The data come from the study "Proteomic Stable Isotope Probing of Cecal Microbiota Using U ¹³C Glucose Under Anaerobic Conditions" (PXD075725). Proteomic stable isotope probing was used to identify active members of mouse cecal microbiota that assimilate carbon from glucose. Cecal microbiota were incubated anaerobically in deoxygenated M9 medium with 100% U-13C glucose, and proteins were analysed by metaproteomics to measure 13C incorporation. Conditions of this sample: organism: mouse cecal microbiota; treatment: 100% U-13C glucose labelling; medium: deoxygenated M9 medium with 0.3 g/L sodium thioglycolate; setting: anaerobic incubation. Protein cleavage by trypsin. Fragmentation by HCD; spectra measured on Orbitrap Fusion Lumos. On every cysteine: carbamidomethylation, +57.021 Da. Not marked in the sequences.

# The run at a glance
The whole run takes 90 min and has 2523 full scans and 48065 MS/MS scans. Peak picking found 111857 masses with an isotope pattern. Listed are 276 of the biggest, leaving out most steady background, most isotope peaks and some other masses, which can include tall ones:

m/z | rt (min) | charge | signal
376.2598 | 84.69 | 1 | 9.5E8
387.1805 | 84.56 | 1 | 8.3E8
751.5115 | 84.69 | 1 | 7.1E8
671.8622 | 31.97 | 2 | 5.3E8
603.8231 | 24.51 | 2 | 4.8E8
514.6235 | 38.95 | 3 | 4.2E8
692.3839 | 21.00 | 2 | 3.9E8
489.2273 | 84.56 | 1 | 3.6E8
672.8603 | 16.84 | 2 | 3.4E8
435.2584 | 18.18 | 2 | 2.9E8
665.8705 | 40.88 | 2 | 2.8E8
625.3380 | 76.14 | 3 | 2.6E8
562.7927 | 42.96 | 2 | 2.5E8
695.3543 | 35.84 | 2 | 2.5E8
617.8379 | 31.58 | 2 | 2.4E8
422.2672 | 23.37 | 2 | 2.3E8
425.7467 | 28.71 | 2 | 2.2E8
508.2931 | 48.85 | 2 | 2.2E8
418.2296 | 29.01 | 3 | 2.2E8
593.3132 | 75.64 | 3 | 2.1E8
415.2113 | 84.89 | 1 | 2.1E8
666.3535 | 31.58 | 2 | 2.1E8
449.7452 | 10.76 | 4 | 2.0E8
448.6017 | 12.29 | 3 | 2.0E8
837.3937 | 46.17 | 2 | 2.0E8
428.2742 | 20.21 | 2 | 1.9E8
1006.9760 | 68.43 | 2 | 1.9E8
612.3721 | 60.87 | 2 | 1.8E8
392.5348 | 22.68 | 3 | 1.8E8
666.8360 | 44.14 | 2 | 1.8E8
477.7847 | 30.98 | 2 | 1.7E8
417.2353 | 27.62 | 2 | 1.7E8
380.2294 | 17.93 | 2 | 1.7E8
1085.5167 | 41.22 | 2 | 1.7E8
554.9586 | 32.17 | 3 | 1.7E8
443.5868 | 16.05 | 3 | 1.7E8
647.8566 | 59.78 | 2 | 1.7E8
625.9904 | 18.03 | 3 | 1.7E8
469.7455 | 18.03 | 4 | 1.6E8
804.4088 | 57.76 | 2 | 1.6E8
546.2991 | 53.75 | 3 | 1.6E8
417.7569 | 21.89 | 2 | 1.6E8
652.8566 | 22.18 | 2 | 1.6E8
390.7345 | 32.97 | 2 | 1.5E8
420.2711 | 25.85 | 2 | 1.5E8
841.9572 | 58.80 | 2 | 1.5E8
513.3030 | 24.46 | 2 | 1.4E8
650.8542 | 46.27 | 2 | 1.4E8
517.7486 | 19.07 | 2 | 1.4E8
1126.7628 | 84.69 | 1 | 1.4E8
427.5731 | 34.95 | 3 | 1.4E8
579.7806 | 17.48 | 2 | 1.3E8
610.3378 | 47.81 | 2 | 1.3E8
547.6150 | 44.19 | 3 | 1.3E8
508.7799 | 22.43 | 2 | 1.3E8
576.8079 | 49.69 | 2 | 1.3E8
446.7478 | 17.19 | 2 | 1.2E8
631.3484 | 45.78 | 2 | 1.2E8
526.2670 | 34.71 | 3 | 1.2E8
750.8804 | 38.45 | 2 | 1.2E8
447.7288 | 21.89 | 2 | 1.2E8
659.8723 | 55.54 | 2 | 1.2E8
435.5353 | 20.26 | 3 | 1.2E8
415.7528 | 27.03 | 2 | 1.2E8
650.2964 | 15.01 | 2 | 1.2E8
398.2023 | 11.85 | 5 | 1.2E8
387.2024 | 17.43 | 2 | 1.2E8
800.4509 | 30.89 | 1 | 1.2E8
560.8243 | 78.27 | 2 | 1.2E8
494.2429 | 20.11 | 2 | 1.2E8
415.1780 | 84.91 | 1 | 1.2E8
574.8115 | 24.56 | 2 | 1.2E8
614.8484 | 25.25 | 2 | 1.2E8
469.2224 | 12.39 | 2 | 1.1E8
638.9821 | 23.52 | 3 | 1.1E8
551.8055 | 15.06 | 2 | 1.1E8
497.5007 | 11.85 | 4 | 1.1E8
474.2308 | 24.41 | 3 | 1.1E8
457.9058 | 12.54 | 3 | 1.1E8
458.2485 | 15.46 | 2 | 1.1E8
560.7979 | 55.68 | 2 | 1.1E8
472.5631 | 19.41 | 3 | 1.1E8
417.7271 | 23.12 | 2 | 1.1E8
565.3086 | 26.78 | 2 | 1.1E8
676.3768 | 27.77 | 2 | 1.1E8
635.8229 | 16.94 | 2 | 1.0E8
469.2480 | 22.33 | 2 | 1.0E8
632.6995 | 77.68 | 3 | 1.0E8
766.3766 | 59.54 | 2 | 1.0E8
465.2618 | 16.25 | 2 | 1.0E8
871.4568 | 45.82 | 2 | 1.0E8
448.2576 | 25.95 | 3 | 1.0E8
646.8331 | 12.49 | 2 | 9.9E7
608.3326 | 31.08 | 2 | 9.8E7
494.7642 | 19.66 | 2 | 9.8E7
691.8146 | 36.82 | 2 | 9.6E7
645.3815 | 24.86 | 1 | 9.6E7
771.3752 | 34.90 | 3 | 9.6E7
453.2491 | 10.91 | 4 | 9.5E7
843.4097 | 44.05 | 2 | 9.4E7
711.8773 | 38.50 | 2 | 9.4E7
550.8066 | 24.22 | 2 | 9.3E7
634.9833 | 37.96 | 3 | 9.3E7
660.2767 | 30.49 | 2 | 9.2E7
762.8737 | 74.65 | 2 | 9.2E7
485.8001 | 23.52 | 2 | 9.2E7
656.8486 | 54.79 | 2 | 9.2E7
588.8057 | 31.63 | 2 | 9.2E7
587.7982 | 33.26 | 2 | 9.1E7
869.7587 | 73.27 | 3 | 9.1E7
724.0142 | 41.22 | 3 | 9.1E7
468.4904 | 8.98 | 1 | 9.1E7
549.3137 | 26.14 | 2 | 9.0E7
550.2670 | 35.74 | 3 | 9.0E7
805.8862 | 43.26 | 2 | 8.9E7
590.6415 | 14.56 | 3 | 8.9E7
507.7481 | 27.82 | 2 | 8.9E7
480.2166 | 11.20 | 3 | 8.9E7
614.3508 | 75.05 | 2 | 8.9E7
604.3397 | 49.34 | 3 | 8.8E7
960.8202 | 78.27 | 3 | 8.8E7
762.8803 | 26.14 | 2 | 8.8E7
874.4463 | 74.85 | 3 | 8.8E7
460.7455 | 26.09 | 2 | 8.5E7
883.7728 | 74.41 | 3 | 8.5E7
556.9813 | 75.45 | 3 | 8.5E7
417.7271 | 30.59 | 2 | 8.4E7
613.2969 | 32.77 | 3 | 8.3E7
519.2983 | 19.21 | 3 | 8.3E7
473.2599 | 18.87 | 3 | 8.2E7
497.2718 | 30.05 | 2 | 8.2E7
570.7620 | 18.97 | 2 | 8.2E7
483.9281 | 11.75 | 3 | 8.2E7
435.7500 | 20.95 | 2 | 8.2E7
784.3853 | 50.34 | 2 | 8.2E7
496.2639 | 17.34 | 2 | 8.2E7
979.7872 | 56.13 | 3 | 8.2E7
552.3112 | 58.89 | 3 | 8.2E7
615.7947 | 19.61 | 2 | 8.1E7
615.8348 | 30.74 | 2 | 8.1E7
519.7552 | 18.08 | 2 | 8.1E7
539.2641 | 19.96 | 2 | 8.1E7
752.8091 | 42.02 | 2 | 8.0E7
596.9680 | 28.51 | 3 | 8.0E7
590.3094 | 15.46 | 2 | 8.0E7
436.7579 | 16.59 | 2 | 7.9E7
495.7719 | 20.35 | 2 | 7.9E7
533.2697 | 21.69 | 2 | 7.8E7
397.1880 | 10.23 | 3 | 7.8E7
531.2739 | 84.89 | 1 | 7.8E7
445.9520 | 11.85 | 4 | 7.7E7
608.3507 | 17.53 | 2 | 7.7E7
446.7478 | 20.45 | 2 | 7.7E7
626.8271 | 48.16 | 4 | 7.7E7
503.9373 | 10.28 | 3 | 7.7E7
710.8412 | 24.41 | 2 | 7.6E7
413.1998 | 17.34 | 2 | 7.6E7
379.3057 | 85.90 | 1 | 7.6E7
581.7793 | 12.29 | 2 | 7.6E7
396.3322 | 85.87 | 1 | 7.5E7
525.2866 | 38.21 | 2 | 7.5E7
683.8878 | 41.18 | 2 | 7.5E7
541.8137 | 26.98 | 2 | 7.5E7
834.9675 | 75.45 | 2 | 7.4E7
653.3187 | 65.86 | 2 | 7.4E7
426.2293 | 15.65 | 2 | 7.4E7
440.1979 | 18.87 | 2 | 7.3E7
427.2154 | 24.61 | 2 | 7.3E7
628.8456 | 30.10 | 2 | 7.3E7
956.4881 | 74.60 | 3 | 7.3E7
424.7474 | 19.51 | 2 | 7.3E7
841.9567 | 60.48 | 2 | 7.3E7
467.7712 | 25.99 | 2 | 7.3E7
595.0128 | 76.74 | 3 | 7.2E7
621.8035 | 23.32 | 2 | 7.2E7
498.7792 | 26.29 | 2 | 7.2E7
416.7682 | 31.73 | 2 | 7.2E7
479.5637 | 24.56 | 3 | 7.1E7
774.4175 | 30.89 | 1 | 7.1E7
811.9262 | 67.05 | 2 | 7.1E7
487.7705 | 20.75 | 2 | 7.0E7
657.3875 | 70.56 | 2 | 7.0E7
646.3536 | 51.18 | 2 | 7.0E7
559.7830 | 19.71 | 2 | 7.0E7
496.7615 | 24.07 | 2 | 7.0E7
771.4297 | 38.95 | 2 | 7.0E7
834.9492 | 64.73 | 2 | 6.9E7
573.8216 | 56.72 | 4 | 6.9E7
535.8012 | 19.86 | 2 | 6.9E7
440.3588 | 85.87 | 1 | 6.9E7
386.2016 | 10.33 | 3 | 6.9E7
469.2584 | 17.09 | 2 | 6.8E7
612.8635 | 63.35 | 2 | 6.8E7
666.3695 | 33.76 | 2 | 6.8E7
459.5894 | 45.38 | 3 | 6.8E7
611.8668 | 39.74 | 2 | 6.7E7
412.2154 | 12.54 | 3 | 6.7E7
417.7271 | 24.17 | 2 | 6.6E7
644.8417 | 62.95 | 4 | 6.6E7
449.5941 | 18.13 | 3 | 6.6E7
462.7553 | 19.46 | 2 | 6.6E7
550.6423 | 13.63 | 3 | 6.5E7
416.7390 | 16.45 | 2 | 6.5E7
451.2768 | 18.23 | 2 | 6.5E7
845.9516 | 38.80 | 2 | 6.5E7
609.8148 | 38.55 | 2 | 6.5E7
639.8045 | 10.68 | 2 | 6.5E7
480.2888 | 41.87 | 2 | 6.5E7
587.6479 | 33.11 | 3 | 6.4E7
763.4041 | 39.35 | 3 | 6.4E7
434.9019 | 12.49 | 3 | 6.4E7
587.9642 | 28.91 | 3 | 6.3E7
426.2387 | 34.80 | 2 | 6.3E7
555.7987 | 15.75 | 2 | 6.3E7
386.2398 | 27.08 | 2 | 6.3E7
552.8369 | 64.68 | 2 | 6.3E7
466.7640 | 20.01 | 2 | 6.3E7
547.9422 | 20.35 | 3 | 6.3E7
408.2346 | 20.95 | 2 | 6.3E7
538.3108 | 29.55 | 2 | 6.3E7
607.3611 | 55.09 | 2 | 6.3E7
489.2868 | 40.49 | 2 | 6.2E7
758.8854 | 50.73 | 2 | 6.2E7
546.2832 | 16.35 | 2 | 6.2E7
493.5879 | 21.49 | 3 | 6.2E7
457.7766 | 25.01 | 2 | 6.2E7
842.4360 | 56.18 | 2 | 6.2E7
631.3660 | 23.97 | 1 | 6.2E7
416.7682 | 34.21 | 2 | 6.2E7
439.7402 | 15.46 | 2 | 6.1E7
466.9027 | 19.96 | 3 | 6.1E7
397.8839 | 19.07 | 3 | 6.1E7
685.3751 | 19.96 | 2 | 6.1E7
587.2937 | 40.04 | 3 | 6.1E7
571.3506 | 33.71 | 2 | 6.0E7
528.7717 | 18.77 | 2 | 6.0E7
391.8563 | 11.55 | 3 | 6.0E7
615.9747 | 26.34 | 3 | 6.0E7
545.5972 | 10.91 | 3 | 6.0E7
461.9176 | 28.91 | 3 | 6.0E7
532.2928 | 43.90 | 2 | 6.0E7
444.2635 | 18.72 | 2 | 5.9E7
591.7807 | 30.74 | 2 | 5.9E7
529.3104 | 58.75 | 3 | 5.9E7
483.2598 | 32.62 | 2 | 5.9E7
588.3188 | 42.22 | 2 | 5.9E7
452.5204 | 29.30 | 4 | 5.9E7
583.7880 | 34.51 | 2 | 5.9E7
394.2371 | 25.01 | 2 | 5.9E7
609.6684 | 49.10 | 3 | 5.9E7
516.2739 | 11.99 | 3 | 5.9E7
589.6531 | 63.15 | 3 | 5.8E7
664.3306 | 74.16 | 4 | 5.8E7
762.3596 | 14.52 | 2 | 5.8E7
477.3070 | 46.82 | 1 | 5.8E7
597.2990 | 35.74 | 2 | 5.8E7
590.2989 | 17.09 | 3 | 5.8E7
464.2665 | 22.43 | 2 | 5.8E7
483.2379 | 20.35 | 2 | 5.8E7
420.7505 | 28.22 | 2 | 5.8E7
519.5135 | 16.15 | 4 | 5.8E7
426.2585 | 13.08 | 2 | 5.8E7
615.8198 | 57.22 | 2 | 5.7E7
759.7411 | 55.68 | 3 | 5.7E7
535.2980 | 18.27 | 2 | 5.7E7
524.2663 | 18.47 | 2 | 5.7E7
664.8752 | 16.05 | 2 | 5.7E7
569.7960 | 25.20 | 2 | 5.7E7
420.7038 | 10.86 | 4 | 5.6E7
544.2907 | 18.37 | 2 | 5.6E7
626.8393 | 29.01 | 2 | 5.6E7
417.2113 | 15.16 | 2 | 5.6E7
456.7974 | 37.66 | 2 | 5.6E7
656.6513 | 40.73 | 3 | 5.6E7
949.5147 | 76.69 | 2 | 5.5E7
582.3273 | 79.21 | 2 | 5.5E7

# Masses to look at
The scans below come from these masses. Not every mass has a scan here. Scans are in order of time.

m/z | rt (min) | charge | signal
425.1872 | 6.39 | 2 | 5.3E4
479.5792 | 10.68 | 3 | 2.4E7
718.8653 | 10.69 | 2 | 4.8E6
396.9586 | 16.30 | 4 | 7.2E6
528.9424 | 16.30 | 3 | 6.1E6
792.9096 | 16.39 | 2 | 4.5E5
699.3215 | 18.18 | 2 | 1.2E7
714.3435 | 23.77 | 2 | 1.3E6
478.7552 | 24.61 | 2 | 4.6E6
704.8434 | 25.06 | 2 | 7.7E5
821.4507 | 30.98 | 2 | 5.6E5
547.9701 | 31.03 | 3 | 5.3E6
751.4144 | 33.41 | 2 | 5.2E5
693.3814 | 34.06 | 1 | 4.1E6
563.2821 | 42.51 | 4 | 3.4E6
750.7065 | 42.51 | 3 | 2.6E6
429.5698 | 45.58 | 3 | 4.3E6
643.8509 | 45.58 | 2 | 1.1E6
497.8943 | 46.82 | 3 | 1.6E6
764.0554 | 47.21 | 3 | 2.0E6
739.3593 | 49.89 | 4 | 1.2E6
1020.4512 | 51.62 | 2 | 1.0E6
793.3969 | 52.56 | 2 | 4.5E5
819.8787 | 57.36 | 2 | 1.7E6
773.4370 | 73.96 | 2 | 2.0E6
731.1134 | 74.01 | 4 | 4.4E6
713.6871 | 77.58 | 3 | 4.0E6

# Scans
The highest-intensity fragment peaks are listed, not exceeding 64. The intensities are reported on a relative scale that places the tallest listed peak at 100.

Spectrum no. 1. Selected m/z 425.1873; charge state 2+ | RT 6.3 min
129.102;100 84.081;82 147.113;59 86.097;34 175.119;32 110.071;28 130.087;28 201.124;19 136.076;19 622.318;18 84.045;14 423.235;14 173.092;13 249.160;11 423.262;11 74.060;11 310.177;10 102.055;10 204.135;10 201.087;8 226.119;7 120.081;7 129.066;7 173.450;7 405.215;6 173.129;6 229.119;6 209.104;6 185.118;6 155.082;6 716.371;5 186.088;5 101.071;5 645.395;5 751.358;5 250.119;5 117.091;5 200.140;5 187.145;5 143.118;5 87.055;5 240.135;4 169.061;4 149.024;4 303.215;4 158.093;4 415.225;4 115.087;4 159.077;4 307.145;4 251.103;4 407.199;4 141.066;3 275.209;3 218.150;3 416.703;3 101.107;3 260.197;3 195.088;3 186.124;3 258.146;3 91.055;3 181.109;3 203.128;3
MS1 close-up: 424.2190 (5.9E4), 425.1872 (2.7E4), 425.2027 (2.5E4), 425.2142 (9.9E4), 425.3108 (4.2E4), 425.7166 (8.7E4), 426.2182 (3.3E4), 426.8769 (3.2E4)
Ion assignments: nothing assigned
Putative peptide: not identified

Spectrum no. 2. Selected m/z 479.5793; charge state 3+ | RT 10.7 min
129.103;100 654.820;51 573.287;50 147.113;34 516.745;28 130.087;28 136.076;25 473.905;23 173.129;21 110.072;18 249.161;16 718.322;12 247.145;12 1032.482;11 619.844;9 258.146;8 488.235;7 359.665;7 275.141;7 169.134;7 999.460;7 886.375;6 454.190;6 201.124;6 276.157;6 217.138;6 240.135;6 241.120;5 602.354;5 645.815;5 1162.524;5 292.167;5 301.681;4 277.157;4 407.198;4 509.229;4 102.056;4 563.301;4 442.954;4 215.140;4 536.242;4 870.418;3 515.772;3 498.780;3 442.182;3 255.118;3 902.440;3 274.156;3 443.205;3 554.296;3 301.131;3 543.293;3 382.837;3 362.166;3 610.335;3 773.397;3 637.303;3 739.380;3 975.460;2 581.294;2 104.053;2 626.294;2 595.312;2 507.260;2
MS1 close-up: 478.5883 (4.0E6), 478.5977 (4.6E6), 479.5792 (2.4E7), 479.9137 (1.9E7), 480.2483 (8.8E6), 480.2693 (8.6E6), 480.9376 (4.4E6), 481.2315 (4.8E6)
Ion assignments:
y1 +K: 147.11
y2 +E: 276.16
y3 +M: 407.20
y4 +E: 536.24
y8: 975.46
y8++: 488.24
y9 +G: 1032.48
y9++: 516.75
y10++ +L: 573.29
y11++ +Y: 654.82
b2 +KY: 292.17
b9++: 515.77
b10++ +M: 581.29
b11++ +E: 645.82
y1-H2O: 129.10
y1-NH3: 130.09
y2-H2O: 258.15
b2-H2O: 274.16
b2-NH3: 275.14
b9-NH3++: 507.26
b11-NH3++: 637.30
parent-NH3+++: 473.91
YL-CO internal: 249.16
YL internal: 277.16
E immonium: 102.06
M immonium: 104.05
Y immonium: 136.08
Putative peptide: KYLGPARDEMEK - 99%

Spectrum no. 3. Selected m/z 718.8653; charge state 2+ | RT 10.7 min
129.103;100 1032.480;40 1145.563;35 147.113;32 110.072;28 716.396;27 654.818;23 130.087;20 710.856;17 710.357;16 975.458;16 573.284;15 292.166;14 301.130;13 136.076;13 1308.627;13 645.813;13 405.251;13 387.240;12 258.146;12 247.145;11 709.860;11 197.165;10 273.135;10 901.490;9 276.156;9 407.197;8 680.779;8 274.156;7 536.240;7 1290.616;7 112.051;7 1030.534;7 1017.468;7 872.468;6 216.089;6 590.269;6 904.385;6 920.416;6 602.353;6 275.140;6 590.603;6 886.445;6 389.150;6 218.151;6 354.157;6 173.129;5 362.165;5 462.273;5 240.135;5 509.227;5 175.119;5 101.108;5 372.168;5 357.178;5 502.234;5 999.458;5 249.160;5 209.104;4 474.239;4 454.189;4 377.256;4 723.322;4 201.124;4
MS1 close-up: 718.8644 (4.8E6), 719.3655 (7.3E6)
The same neutral mass as scan 2, at another charge and at about the same time. Recurring here: that scan's y1, y2, y3, y4, y8, y9, y10++ and y11++.
Ion assignments:
y1 +K: 147.11
y2 +E: 276.16
y3 +M: 407.20
y4 +E: 536.24
y8: 975.46
y9 +G: 1032.48
y10 +L: 1145.56
y10++: 573.28
y11 +Y: 1308.63
y11++: 654.82
b2 +KY: 292.17
b3 +L: 405.25
b4 +G: 462.27
b8: 901.49
b9 +E: 1030.53
b11 +ME: 1290.62
b11++: 645.81
y1-H2O: 129.10
y1-NH3: 130.09
y2-H2O: 258.15
b2-H2O: 274.16
b2-NH3: 275.14
b3-H2O: 387.24
a1: 101.11
a3: 377.26
parent-H2O++: 709.86
parent-NH3++: 710.36
Y immonium: 136.08
parent-NH3++ 13C: 710.86
Putative peptide: KYLGPARDEMEK - 99%

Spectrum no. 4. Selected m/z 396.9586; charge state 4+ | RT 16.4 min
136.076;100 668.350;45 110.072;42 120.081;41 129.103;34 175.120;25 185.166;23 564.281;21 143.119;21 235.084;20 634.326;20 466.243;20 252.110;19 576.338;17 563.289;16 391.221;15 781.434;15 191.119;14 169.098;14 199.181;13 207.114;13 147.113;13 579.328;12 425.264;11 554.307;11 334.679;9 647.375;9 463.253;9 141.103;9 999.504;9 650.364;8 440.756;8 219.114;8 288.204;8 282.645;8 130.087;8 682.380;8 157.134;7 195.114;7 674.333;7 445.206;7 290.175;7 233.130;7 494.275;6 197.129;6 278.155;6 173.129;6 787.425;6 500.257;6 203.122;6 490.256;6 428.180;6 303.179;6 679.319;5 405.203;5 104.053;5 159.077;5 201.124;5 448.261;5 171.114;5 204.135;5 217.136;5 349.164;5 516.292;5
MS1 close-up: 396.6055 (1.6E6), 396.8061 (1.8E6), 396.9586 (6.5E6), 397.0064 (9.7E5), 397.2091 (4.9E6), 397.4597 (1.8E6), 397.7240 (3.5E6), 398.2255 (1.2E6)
Ion assignments:
y1 +R: 175.12
y2 +I: 288.20
y3 +H: 425.26
y4 +E: 554.31
y5 +N: 668.35
y5++: 334.68
y6 +I: 781.43
y6++: 391.22
y7++ +V: 440.76
b4: 445.21
b4-NH3: 428.18
H immonium: 110.07
Y immonium: 136.08
Putative peptide: NSKDPYVINEHIR - 99%

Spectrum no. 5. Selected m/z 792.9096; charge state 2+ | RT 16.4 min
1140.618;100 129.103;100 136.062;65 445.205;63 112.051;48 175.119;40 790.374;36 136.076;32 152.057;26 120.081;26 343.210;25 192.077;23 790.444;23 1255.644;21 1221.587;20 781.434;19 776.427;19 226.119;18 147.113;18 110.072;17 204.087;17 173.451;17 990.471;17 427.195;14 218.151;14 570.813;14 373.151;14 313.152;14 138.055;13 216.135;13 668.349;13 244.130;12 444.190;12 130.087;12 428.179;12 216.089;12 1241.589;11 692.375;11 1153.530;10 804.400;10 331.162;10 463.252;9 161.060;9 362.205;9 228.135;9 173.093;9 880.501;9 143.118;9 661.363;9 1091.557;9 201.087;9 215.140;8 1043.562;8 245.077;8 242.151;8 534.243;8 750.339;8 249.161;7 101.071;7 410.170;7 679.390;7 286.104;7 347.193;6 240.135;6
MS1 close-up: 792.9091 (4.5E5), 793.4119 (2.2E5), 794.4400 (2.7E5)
The same neutral mass as scan 4, at another charge and at about the same time. The peaks in common include scan 4's b4, y1, y5 and y6.
Ion assignments:
y1 +R: 175.12
y5: 668.35
y6 +I: 781.43
y7 +V: 880.50
y8 +Y: 1043.56
y9 +P: 1140.62
y9++: 570.81
y10 +D: 1255.64
y11++ +K: 692.38
b4: 445.21
b3-NH3: 313.15
b4-H2O: 427.20
b4-NH3: 428.18
SKD internal: 331.16
H immonium: 110.07
Y immonium: 136.08
Putative peptide: NSKDPYVINEHIR - 99%

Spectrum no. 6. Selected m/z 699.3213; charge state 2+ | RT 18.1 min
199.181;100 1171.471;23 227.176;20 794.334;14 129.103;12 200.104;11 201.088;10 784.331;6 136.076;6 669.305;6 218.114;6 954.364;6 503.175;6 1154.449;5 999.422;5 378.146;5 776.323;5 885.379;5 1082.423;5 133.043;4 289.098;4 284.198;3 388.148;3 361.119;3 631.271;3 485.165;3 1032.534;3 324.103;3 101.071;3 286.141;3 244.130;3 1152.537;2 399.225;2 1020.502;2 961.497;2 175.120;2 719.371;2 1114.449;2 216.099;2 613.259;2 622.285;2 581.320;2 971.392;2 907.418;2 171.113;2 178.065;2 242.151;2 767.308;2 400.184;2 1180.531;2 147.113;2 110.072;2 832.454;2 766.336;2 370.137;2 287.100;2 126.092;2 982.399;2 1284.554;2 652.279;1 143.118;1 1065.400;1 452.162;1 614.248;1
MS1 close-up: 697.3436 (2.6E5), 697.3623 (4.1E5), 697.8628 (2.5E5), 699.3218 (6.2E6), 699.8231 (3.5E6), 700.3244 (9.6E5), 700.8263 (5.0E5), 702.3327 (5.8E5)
Ion assignments:
y2 +QA: 218.11
y3 +C: 378.15
y5 +KY: 669.31
y6 +D: 784.33
y7 +T: 885.38
y8 +N: 999.42
y9 +D: 1114.45
y10 +G: 1171.47
y11 +I: 1284.55
b2 +II: 227.18
b3 +G: 284.20
b4 +D: 399.23
b9: 1020.50
b10 +C: 1180.53
y2-H2O: 200.10
y2-NH3: 201.09
y3-NH3: 361.12
y5-NH3: 652.28
y6-NH3: 767.31
y8-NH3: 982.40
y10-NH3: 1154.45
a2: 199.18
a10: 1152.54
IG-CO internal: 143.12
IG internal: 171.11
NT internal: 216.10
DK internal: 244.13
IGD internal: 286.14
GDN internal: 287.10
CQ internal: 289.10
YC internal: 324.10
GDNT internal: 388.15
IGDN internal: 400.18
YCQ internal: 452.16
Q immonium: 101.07
C(cam) immonium: 133.04
Y immonium: 136.08
Putative peptide: IIGDNTDKYCQA - 99%

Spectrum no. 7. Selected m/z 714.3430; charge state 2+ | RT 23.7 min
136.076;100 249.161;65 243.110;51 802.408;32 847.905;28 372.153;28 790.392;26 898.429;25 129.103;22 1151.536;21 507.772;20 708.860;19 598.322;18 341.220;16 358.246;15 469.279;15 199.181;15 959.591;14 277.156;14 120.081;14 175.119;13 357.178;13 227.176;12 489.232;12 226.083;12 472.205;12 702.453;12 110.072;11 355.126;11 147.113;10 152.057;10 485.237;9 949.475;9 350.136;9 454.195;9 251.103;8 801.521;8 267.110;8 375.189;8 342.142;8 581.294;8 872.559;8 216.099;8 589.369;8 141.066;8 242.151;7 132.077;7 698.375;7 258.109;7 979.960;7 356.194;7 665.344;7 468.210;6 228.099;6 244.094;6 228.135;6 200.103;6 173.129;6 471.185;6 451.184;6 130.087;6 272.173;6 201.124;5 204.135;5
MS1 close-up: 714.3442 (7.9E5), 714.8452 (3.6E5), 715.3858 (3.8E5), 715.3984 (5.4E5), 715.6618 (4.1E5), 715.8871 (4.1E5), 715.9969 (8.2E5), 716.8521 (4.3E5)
Ion assignments:
y1 +K: 147.11
y2 +G: 204.14
y8: 802.41
y9 +F: 949.48
y11 +SD: 1151.54
b2 +YI: 277.16
y1-H2O: 129.10
y1-NH3: 130.09
a2: 249.16
SDF internal: 350.14
F immonium: 120.08
Y immonium: 136.08
Putative peptide: YISDFPNNTTAGK - 90%

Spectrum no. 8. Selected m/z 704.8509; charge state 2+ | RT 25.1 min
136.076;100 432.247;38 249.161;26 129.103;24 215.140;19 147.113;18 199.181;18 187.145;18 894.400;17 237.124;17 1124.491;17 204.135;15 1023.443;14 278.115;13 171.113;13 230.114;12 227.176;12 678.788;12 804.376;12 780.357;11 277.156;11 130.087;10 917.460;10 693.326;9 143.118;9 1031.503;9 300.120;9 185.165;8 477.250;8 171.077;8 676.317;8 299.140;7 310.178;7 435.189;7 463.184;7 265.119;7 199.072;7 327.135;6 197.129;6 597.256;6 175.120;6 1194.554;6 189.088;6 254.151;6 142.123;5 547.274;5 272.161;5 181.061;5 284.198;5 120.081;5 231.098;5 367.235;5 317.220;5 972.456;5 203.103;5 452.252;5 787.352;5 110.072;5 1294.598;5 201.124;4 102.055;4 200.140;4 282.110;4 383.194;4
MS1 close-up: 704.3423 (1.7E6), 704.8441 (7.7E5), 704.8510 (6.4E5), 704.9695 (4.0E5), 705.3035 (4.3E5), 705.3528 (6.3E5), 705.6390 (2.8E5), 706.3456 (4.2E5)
Ion assignments:
y1 +K: 147.11
y4 +PST: 432.25
y5 +D: 547.27
y6 +E: 676.32
y7 +Q: 804.38
y8 +L: 917.46
y9 +N: 1031.50
b2 +LT: 215.14
y1-H2O: 129.10
y1-NH3: 130.09
y7-NH3: 787.35
b2-H2O: 197.13
a2: 187.15
DPS-H2O internal: 282.11
DPS internal: 300.12
E immonium: 102.06
Y immonium: 136.08
Putative peptide: LTYNLQEDPSTK - 99%

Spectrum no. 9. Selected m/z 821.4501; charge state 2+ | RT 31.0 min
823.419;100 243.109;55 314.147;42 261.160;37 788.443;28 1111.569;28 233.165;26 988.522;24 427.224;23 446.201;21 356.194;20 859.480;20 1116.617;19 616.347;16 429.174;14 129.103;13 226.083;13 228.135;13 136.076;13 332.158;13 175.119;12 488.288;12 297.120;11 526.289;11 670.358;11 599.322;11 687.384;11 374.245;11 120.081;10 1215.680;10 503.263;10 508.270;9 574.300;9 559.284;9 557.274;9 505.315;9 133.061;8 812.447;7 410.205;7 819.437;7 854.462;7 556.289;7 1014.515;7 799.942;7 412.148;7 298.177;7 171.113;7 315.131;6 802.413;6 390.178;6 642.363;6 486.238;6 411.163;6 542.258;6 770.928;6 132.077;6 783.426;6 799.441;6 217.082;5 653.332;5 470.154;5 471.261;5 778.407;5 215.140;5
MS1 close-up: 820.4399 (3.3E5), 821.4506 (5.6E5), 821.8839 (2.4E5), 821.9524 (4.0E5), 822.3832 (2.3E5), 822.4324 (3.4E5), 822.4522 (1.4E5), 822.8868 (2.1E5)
Ion assignments:
y1 +R: 175.12
y7: 788.44
y8 +A: 859.48
y9 +E: 988.52
y10 +K: 1116.62
y11 +V: 1215.68
y14++ +PVE: 770.93
b3 +TPV: 298.18
b4 +E: 427.22
b5 +V: 526.29
b7 +KE: 783.43
b8 +A: 854.46
a2: 171.11
parent-H2O++: 812.45
F immonium: 120.08
Putative peptide: TPVEVKEAPGFVVNR - 99%

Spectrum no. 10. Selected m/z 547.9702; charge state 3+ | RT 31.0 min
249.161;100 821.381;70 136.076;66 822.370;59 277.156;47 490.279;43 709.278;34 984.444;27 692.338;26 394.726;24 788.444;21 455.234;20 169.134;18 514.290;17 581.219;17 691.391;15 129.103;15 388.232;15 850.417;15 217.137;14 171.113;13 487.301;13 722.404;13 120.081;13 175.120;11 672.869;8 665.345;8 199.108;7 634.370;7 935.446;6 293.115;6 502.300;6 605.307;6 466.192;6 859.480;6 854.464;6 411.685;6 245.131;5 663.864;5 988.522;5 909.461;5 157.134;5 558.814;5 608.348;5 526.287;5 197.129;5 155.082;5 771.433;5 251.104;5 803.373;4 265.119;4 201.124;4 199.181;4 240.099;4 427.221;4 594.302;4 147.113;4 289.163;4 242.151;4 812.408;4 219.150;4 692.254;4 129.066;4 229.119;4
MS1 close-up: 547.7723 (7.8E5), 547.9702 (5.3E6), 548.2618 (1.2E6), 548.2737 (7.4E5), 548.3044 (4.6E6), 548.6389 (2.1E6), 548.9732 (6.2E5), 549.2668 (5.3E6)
Same neutral mass as scan 9, at another charge and at about the same time. Shared peaks include that scan's b4, b5, b8, y1, y7, y8 and y9.
Ion assignments:
y1 +R: 175.12
y2 +N: 289.16
y3 +V: 388.23
y4 +V: 487.30
y5 +F: 634.37
y6 +G: 691.39
y7 +P: 788.44
y7++: 394.73
y8 +A: 859.48
y9 +E: 988.52
y10++ +K: 558.81
y11++ +V: 608.35
y12++ +E: 672.87
y13++ +V: 722.40
y14+++ +P: 514.29
b2 +TP: 199.11
b4 +VE: 427.22
b5 +V: 526.29
b8 +KEA: 854.46
y12-H2O++: 663.86
a2: 171.11
F immonium: 120.08
Putative peptide: TPVEVKEAPGFVVNR - 99%

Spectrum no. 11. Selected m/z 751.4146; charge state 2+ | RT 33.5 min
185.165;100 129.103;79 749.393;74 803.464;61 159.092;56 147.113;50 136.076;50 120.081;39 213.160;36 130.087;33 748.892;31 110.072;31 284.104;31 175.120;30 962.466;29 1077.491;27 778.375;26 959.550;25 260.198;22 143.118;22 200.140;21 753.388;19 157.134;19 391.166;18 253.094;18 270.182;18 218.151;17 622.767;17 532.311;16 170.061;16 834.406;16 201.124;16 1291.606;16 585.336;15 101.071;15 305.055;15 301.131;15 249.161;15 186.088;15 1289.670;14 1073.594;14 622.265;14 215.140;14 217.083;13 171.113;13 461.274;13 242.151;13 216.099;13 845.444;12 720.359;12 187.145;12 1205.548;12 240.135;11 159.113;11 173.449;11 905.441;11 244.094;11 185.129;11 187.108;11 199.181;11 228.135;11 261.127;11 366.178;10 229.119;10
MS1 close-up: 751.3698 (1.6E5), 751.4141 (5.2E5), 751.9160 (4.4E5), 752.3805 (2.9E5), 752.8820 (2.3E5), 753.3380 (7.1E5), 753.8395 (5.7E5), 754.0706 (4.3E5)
Ion assignments:
y1 +K: 147.11
y2 +A: 218.15
y5 +SGV: 461.27
y6 +A: 532.31
y9 +GTI: 803.46
y11 +GV: 959.55
y12 +N: 1073.59
y14 +SE: 1289.67
b2 +LV: 213.16
y1-H2O: 129.10
y1-NH3: 130.09
y2-H2O: 200.14
y2-NH3: 201.12
a2: 185.17
ASG internal: 216.10
GVA internal: 228.14
Putative peptide: LVSENGVGTIASGVAK - 99%

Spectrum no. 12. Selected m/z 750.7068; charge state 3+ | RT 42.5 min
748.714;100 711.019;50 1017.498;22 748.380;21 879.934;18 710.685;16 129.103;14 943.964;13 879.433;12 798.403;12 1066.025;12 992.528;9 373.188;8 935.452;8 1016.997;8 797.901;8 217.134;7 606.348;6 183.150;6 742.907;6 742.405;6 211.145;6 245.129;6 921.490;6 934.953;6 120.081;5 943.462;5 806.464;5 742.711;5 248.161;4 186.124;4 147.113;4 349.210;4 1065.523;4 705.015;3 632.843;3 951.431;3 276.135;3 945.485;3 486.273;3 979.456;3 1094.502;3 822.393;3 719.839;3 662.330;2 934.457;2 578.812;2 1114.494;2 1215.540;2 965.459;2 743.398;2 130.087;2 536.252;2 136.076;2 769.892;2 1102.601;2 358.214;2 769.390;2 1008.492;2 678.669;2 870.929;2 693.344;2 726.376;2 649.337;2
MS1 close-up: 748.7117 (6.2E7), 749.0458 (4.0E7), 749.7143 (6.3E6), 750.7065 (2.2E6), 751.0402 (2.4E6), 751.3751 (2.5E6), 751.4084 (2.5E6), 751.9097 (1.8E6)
Ion assignments:
y1 +K: 147.11
y9: 965.46
y10 +E: 1094.50
b10++: 578.81
b16++: 870.93
b17++ +E: 935.45
y1-H2O: 129.10
y1-NH3: 130.09
F immonium: 120.08
Putative peptide: ARLDEICGKIEASEAPESFK - 90%

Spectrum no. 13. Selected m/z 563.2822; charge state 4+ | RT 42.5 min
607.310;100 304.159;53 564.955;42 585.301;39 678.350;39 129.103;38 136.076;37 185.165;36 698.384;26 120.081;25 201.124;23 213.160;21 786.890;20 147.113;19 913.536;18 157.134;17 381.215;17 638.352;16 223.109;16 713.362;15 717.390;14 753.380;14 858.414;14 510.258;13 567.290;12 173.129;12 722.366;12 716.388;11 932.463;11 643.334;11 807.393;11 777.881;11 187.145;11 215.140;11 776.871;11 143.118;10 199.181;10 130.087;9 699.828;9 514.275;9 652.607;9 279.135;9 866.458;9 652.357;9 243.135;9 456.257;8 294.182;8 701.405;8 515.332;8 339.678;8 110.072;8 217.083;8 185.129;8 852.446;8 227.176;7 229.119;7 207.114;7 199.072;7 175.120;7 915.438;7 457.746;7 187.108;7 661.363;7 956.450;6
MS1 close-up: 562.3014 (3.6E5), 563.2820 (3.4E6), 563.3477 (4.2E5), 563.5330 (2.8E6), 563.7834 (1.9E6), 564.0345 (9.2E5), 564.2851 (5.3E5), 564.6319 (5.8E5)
Ion assignments:
y1 +K: 147.11
y2 +F: 294.18
y3 +S: 381.22
y4 +E: 510.26
y5 +P: 607.31
y5++: 304.16
y6 +A: 678.35
y6++: 339.68
y7 +E: 807.39
y14++: 776.87
b4: 456.26
b5 +E: 585.30
b6 +I: 698.38
b7 +C: 858.41
b8 +G: 915.44
b11++ +KIE: 643.33
b13++ +AS: 722.37
b14++ +E: 786.89
y1-H2O: 129.10
y1-NH3: 130.09
b5-H2O: 567.29
b13-H2O++: 713.36
b14-H2O++: 777.88
SE-H2O internal: 199.07
LD-CO internal: 201.12
EI-CO internal: 215.14
SE internal: 217.08
LD internal: 229.12
EI internal: 243.14
F immonium: 120.08
Putative peptide: ARLDEICGKIEASEAPESFK - 99%

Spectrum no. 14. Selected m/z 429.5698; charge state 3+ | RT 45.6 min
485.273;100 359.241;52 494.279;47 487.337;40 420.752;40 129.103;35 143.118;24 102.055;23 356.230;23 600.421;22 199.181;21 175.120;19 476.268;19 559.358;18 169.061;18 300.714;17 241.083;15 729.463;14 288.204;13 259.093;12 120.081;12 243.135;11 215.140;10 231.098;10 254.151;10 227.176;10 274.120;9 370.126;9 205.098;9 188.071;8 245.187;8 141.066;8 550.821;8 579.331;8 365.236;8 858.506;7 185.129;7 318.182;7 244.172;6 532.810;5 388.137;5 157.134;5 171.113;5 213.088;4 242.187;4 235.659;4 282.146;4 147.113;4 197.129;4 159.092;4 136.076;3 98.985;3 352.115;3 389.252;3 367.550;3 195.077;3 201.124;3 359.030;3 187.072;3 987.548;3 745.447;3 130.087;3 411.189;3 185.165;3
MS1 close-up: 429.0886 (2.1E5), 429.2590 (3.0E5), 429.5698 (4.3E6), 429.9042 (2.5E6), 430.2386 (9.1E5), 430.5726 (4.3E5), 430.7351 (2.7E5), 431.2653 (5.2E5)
Ion assignments:
y1 +R: 175.12
y2 +L: 288.20
y3 +A: 359.24
y4 +K: 487.34
y4++: 244.17
y5 +L: 600.42
y5++: 300.71
y6 +E: 729.46
y6++: 365.24
y7 +E: 858.51
y8 +E: 987.55
y8++: 494.28
y9++ +L: 550.82
y9+++: 367.55
y10++ +G: 579.33
b2 +EG: 187.07
y4-NH3++: 235.66
y6-H2O++: 356.23
y7-H2O++: 420.75
y8-H2O++: 485.27
b2-H2O: 169.06
b3-H2O: 282.15
b4-H2O: 411.19
a1: 102.06
GL-CO internal: 143.12
AL-CO internal: 157.13
GL internal: 171.11
AL internal: 185.13
LE-CO internal: 215.14
EE-CO internal: 231.10
EE-H2O internal: 241.08
LK internal: 242.19
LE internal: 243.14
EE internal: 259.09
EEE-H2O internal: 370.13
EEE internal: 388.14
Putative peptide: EGLEEELKALR - 99%

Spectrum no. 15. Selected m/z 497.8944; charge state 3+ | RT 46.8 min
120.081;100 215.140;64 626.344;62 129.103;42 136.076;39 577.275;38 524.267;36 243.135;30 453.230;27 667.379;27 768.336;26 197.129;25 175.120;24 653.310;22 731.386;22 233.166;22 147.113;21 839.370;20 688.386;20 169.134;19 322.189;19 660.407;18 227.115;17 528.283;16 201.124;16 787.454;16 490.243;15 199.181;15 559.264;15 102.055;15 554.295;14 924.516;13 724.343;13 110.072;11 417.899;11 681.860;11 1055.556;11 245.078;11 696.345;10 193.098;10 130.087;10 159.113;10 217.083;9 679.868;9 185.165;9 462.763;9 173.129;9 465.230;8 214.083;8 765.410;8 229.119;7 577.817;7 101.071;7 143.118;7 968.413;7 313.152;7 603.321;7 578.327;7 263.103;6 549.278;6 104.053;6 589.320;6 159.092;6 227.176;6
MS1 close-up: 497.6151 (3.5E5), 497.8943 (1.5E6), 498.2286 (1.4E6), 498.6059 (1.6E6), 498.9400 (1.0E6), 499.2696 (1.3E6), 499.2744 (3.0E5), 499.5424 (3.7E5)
Ion assignments:
y1 +R: 175.12
y2 +F: 322.19
y3 +M: 453.23
y4 +A: 524.27
y5 +E: 653.31
y6 +D: 768.34
b4: 490.24
b5 +S: 577.28
b6 +F: 724.34
b7 +D: 839.37
b8 +E: 968.41
b5-H2O: 559.26
a5: 549.28
a6: 696.35
E immonium: 102.06
M immonium: 104.05
F immonium: 120.08
Putative peptide: RFGESFDEAMFR - 99%

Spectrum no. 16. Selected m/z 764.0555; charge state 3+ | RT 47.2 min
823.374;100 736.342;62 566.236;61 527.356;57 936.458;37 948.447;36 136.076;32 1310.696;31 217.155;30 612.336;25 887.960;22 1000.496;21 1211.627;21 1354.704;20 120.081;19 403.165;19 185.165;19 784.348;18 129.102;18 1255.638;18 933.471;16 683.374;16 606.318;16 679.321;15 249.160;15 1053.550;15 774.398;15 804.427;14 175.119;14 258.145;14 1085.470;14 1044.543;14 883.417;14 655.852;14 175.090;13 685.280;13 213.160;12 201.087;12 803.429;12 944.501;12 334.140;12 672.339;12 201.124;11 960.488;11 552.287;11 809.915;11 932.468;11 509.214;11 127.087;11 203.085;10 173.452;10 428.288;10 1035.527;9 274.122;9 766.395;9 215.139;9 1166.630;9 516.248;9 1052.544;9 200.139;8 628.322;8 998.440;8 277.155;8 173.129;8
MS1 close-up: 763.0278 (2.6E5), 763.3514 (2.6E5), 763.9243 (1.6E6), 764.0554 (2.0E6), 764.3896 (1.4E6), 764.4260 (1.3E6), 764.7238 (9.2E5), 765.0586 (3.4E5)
Ion assignments:
y1 +R: 175.12
y4 +CSS: 509.21
y5 +G: 566.24
y6 +I: 679.32
y7 +G: 736.34
y8 +S: 823.37
y9 +I: 936.46
y10 +V: 1035.53
y15++: 774.40
y16++ +A: 809.92
y18++ +GV: 887.96
y19++ +I: 944.50
y21++ +AE: 1044.54
b2 +AM: 203.09
b3 +A: 274.12
b4 +E: 403.17
b5 +I: 516.25
b7 +GV: 672.34
b13: 1255.64
b13++: 628.32
b14 +V: 1354.70
a2: 175.09
IS-CO internal: 173.13
VI-CO internal: 185.17
AE internal: 201.09
IS internal: 201.12
VI internal: 213.16
ISG internal: 258.15
PKDTAV internal: 612.34
Putative peptide: AMAEIGVAPKDTAVISGIGCSSR - 99%

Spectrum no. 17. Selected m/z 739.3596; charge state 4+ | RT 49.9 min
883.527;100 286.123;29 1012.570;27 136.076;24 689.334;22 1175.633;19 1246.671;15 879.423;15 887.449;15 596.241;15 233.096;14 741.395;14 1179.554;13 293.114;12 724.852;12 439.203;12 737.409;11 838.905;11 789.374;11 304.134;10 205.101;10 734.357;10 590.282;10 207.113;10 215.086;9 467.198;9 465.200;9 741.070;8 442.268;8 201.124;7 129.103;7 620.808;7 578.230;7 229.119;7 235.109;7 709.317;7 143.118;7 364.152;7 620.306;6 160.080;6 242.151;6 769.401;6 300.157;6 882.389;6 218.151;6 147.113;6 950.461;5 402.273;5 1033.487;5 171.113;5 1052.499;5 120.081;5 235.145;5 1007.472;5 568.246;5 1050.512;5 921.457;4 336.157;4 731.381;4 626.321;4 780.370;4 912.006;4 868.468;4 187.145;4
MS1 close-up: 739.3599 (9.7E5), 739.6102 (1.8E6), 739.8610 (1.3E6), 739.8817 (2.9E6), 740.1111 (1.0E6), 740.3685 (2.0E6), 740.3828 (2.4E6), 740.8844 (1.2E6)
Ion assignments:
y1 +K: 147.11
y8: 1007.47
y12++: 689.33
y13++ +A: 724.85
y15++ +VE: 838.91
b9: 887.45
b10 +Y: 1050.51
b11 +E: 1179.55
b11++: 590.28
y1-H2O: 129.10
b10-NH3: 1033.49
IGA internal: 242.15
EIG internal: 300.16
AYE internal: 364.15
F immonium: 120.08
Y immonium: 136.08
Putative peptide: TGEKTEIGAYEVVEAPTTAAYNHFNNK - 90%
Further peaks fit a co-eluting peptide: GHYVVVNVTANNAGIEEFER (3+), giving y5 709.32, b7 769.40, b8 868.47, y7 879.42, y8 950.46

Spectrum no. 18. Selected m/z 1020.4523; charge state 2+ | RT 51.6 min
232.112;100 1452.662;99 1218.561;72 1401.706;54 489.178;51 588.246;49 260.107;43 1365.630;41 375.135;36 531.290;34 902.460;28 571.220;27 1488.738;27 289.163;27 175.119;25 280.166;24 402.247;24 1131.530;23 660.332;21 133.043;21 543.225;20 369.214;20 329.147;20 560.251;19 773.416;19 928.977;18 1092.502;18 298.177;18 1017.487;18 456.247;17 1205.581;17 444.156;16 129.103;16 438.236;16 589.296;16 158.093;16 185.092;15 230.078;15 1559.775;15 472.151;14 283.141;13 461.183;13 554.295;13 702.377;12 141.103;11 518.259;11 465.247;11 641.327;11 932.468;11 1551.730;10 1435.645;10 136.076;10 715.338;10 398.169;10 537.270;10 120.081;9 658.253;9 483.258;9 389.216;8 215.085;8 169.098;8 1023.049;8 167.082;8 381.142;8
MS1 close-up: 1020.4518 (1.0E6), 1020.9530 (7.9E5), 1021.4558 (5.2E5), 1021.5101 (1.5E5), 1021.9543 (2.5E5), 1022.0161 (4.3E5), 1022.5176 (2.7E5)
Ion assignments:
y1 +R: 175.12
y2 +N: 289.16
y3 +I: 402.25
y4 +E: 531.29
y5 +E: 660.33
y6 +L: 773.42
y7 +E: 902.46
y8 +D: 1017.49
y9 +N: 1131.53
y10 +S: 1218.56
y11 +F: 1365.63
y12 +S: 1452.66
y13 +V: 1551.73
b2 +CV: 260.11
b3 +D: 375.14
b4 +N: 489.18
b5 +V: 588.25
y1-NH3: 158.09
y12-NH3: 1435.65
b4-NH3: 472.15
b5-NH3: 571.22
b6-NH3: 658.25
a1: 133.04
a2: 232.11
a4: 461.18
a5: 560.25
DN internal: 230.08
VDN internal: 329.15
F immonium: 120.08
Putative peptide: CVDNVSFSNDELEEINR - 99%

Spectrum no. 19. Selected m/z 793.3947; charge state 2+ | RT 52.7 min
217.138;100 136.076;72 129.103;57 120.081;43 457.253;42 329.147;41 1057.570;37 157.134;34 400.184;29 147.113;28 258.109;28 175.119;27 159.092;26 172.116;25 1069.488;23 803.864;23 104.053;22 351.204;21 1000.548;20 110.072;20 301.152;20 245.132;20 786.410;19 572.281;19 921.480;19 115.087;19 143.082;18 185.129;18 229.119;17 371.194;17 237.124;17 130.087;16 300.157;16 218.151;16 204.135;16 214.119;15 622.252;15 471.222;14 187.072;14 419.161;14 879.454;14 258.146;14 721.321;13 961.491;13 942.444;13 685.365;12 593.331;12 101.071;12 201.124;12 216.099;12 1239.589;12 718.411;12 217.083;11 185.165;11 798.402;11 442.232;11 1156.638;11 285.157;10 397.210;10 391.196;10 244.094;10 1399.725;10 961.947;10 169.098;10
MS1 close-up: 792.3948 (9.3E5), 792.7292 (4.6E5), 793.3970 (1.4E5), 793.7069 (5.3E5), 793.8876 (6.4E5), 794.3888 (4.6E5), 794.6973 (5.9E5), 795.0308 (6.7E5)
Ion assignments: nothing assigned
Putative peptide: no confident match

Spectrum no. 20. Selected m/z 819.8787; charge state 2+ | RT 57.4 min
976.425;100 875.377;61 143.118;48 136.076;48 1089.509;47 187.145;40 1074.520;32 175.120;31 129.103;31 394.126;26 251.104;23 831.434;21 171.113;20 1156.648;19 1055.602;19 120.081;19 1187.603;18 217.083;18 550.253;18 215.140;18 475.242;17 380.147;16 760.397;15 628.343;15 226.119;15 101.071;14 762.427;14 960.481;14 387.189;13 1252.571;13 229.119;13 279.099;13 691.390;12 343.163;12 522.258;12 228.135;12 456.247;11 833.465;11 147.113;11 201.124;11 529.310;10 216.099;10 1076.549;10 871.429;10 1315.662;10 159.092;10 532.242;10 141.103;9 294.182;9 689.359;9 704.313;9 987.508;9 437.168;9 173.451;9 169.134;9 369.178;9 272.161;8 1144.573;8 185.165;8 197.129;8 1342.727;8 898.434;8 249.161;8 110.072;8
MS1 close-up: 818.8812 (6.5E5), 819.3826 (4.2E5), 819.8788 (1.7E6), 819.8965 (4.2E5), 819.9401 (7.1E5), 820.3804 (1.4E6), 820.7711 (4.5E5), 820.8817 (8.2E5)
Ion assignments:
y1 +R: 175.12
y3 +NW: 475.24
y5 +ND: 704.31
y7 +GN: 875.38
y8 +T: 976.43
y9 +L: 1089.51
y10 +Y: 1252.57
b2 +GI: 171.11
b3 +T: 272.16
b4 +D: 387.19
b5 +Y: 550.25
b4-H2O: 369.18
b5-H2O: 532.24
a2: 143.12
a5: 522.26
IT-CO internal: 187.15
IT-H2O internal: 197.13
IT internal: 215.14
TD internal: 217.08
DY-CO internal: 251.10
DY internal: 279.10
TDY internal: 380.15
Y immonium: 136.08
W immonium: 159.09
Putative peptide: GITDYLTGNNDNWR - 99%

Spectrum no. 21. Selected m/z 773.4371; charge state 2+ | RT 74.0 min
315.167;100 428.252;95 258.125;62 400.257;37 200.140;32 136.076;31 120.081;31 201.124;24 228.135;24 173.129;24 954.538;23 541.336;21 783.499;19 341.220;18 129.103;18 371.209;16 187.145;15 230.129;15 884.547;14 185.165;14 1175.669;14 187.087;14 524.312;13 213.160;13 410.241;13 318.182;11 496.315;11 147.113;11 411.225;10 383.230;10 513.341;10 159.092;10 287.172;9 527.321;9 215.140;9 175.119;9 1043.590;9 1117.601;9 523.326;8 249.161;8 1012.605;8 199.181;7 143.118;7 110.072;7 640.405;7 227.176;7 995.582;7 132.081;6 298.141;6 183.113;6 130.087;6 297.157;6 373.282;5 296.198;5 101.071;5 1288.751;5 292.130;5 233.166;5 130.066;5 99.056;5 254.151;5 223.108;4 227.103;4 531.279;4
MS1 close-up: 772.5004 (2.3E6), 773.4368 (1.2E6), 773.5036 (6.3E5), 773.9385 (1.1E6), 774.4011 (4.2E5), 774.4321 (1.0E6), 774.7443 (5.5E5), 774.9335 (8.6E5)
Ion assignments:
y1 +K: 147.11
y3 +LI: 373.28
y7: 783.50
y8 +T: 884.55
y9 +Q: 1012.61
y10 +Y: 1175.67
y11 +L: 1288.75
b2 +AW: 258.13
b3 +L: 371.21
y1-H2O: 129.10
y1-NH3: 130.09
y9-NH3: 995.58
a2: 230.13
PAE internal: 298.14
PAEI internal: 411.23
PAEIL internal: 524.31
Q immonium: 101.07
Y immonium: 136.08
W immonium: 159.09
Putative peptide: AWLYQTPAEILIK - 99%

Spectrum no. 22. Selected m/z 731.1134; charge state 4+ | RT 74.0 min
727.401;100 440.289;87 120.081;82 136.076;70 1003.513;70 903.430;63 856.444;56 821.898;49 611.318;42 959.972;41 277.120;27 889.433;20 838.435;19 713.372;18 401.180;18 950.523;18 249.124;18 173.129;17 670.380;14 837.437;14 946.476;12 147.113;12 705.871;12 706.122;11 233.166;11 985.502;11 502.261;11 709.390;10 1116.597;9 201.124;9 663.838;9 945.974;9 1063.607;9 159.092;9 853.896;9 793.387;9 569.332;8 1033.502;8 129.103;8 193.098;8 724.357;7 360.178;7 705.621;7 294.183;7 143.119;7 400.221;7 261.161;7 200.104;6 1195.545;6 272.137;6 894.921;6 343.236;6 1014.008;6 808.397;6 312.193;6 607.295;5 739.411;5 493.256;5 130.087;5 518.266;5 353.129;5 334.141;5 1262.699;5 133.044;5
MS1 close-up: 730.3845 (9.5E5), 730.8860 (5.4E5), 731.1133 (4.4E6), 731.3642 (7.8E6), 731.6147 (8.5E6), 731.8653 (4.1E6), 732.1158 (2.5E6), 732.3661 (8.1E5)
Ion assignments:
y1 +K: 147.11
y3 +PV: 343.24
y4 +P: 440.29
y5 +E: 569.33
y6 +T: 670.38
y7 +G: 727.40
y8 +E: 856.44
y9 +F: 1003.51
y9++: 502.26
y10 +I: 1116.60
b2 +RD: 272.14
b3 +E: 401.18
b5 +PI: 611.32
b6 +K: 739.41
b9++ +WQC: 607.30
b10++ +L: 663.84
b11++ +V: 713.37
b12++ +C: 793.39
b13++ +G: 821.90
b14++ +Y: 903.43
b15++ +I: 959.97
b16++ +F: 1033.50
y1-H2O: 129.10
y1-NH3: 130.09
y7-H2O: 709.39
y8-H2O: 838.44
y9-H2O: 985.50
y9-H2O++: 493.26
b14-NH3++: 894.92
IF-CO internal: 233.17
FE-CO internal: 249.12
IF internal: 261.16
FE internal: 277.12
PPV internal: 294.18
FEG internal: 334.14
F immonium: 120.08
C(cam) immonium: 133.04
Y immonium: 136.08
W immonium: 159.09
Putative peptide: RDEPIKWQCLVCGYIFEGTEPPVK - 99%

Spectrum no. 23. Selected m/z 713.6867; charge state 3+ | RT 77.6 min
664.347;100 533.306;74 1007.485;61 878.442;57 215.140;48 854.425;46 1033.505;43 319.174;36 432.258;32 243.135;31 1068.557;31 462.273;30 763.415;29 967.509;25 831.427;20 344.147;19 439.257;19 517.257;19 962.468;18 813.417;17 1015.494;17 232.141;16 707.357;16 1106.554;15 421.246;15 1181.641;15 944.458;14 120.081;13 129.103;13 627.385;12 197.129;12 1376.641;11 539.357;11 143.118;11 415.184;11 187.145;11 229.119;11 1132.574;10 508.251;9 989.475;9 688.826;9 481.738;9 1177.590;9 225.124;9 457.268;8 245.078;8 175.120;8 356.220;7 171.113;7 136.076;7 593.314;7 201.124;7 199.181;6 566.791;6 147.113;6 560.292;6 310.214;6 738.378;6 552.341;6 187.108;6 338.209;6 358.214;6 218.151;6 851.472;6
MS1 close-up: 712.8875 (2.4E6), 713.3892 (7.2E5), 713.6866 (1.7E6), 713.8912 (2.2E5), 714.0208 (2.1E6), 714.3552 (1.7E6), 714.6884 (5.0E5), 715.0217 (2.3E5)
Ion assignments:
y1 +R: 175.12
y2 +G: 232.14
y3 +S: 319.17
y4 +I: 432.26
y5 +T: 533.31
y6 +M: 664.35
y7 +V: 763.42
y8 +D: 878.44
y9 +E: 1007.49
y10 +V: 1106.55
y11 +A: 1177.59
b7: 831.43
b8 +M: 962.47
b8++: 481.74
b9 +A: 1033.51
b9++: 517.26
b10 +V: 1132.57
b10++: 566.79
b12 +ED: 1376.64
b12++: 688.83
y9-H2O: 989.48
b7-H2O: 813.42
b8-H2O: 944.46
b9-H2O: 1015.49
b9-H2O++: 508.25
AV-CO internal: 143.12
AV internal: 171.11
TI-CO internal: 187.15
TI-H2O internal: 197.13
IS internal: 201.12
TI internal: 215.14
VE internal: 229.12
ED internal: 245.08
VED internal: 344.15
PFL internal: 358.21
AVED internal: 415.18
PFLMA internal: 560.29
F immonium: 120.08
Putative peptide: ETDKPFLMAVEDVMTISGR - 99%

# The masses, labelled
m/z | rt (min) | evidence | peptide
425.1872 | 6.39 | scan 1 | unknown
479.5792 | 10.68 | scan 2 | KYLGPARDEMEK
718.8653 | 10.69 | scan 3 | KYLGPARDEMEK
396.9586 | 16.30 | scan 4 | NSKDPYVINEHIR
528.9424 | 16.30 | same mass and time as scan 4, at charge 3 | NSKDPYVINEHIR
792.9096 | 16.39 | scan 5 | NSKDPYVINEHIR
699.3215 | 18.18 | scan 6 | IIGDNTDKYCQA
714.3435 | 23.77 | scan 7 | YISDFPNNTTAGK
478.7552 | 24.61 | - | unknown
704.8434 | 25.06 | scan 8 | LTYNLQEDPSTK
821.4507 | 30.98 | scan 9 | TPVEVKEAPGFVVNR
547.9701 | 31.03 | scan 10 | TPVEVKEAPGFVVNR
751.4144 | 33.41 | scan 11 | LVSENGVGTIASGVAK
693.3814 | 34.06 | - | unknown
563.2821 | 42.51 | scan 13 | ARLDEICGKIEASEAPESFK
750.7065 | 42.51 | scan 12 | ARLDEICGKIEASEAPESFK
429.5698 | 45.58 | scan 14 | EGLEEELKALR
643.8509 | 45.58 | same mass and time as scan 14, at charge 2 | EGLEEELKALR
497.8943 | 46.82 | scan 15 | RFGESFDEAMFR
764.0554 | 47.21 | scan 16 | AMAEIGVAPKDTAVISGIGCSSR
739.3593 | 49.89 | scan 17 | TGEKTEIGAYEVVEAPTTAAYNHFNNK
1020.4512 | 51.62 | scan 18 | CVDNVSFSNDELEEINR
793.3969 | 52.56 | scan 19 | unknown
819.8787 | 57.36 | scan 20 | GITDYLTGNNDNWR
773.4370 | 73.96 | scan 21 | AWLYQTPAEILIK
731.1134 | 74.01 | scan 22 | RDEPIKWQCLVCGYIFEGTEPPVK
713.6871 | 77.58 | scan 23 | ETDKPFLMAVEDVMTISGR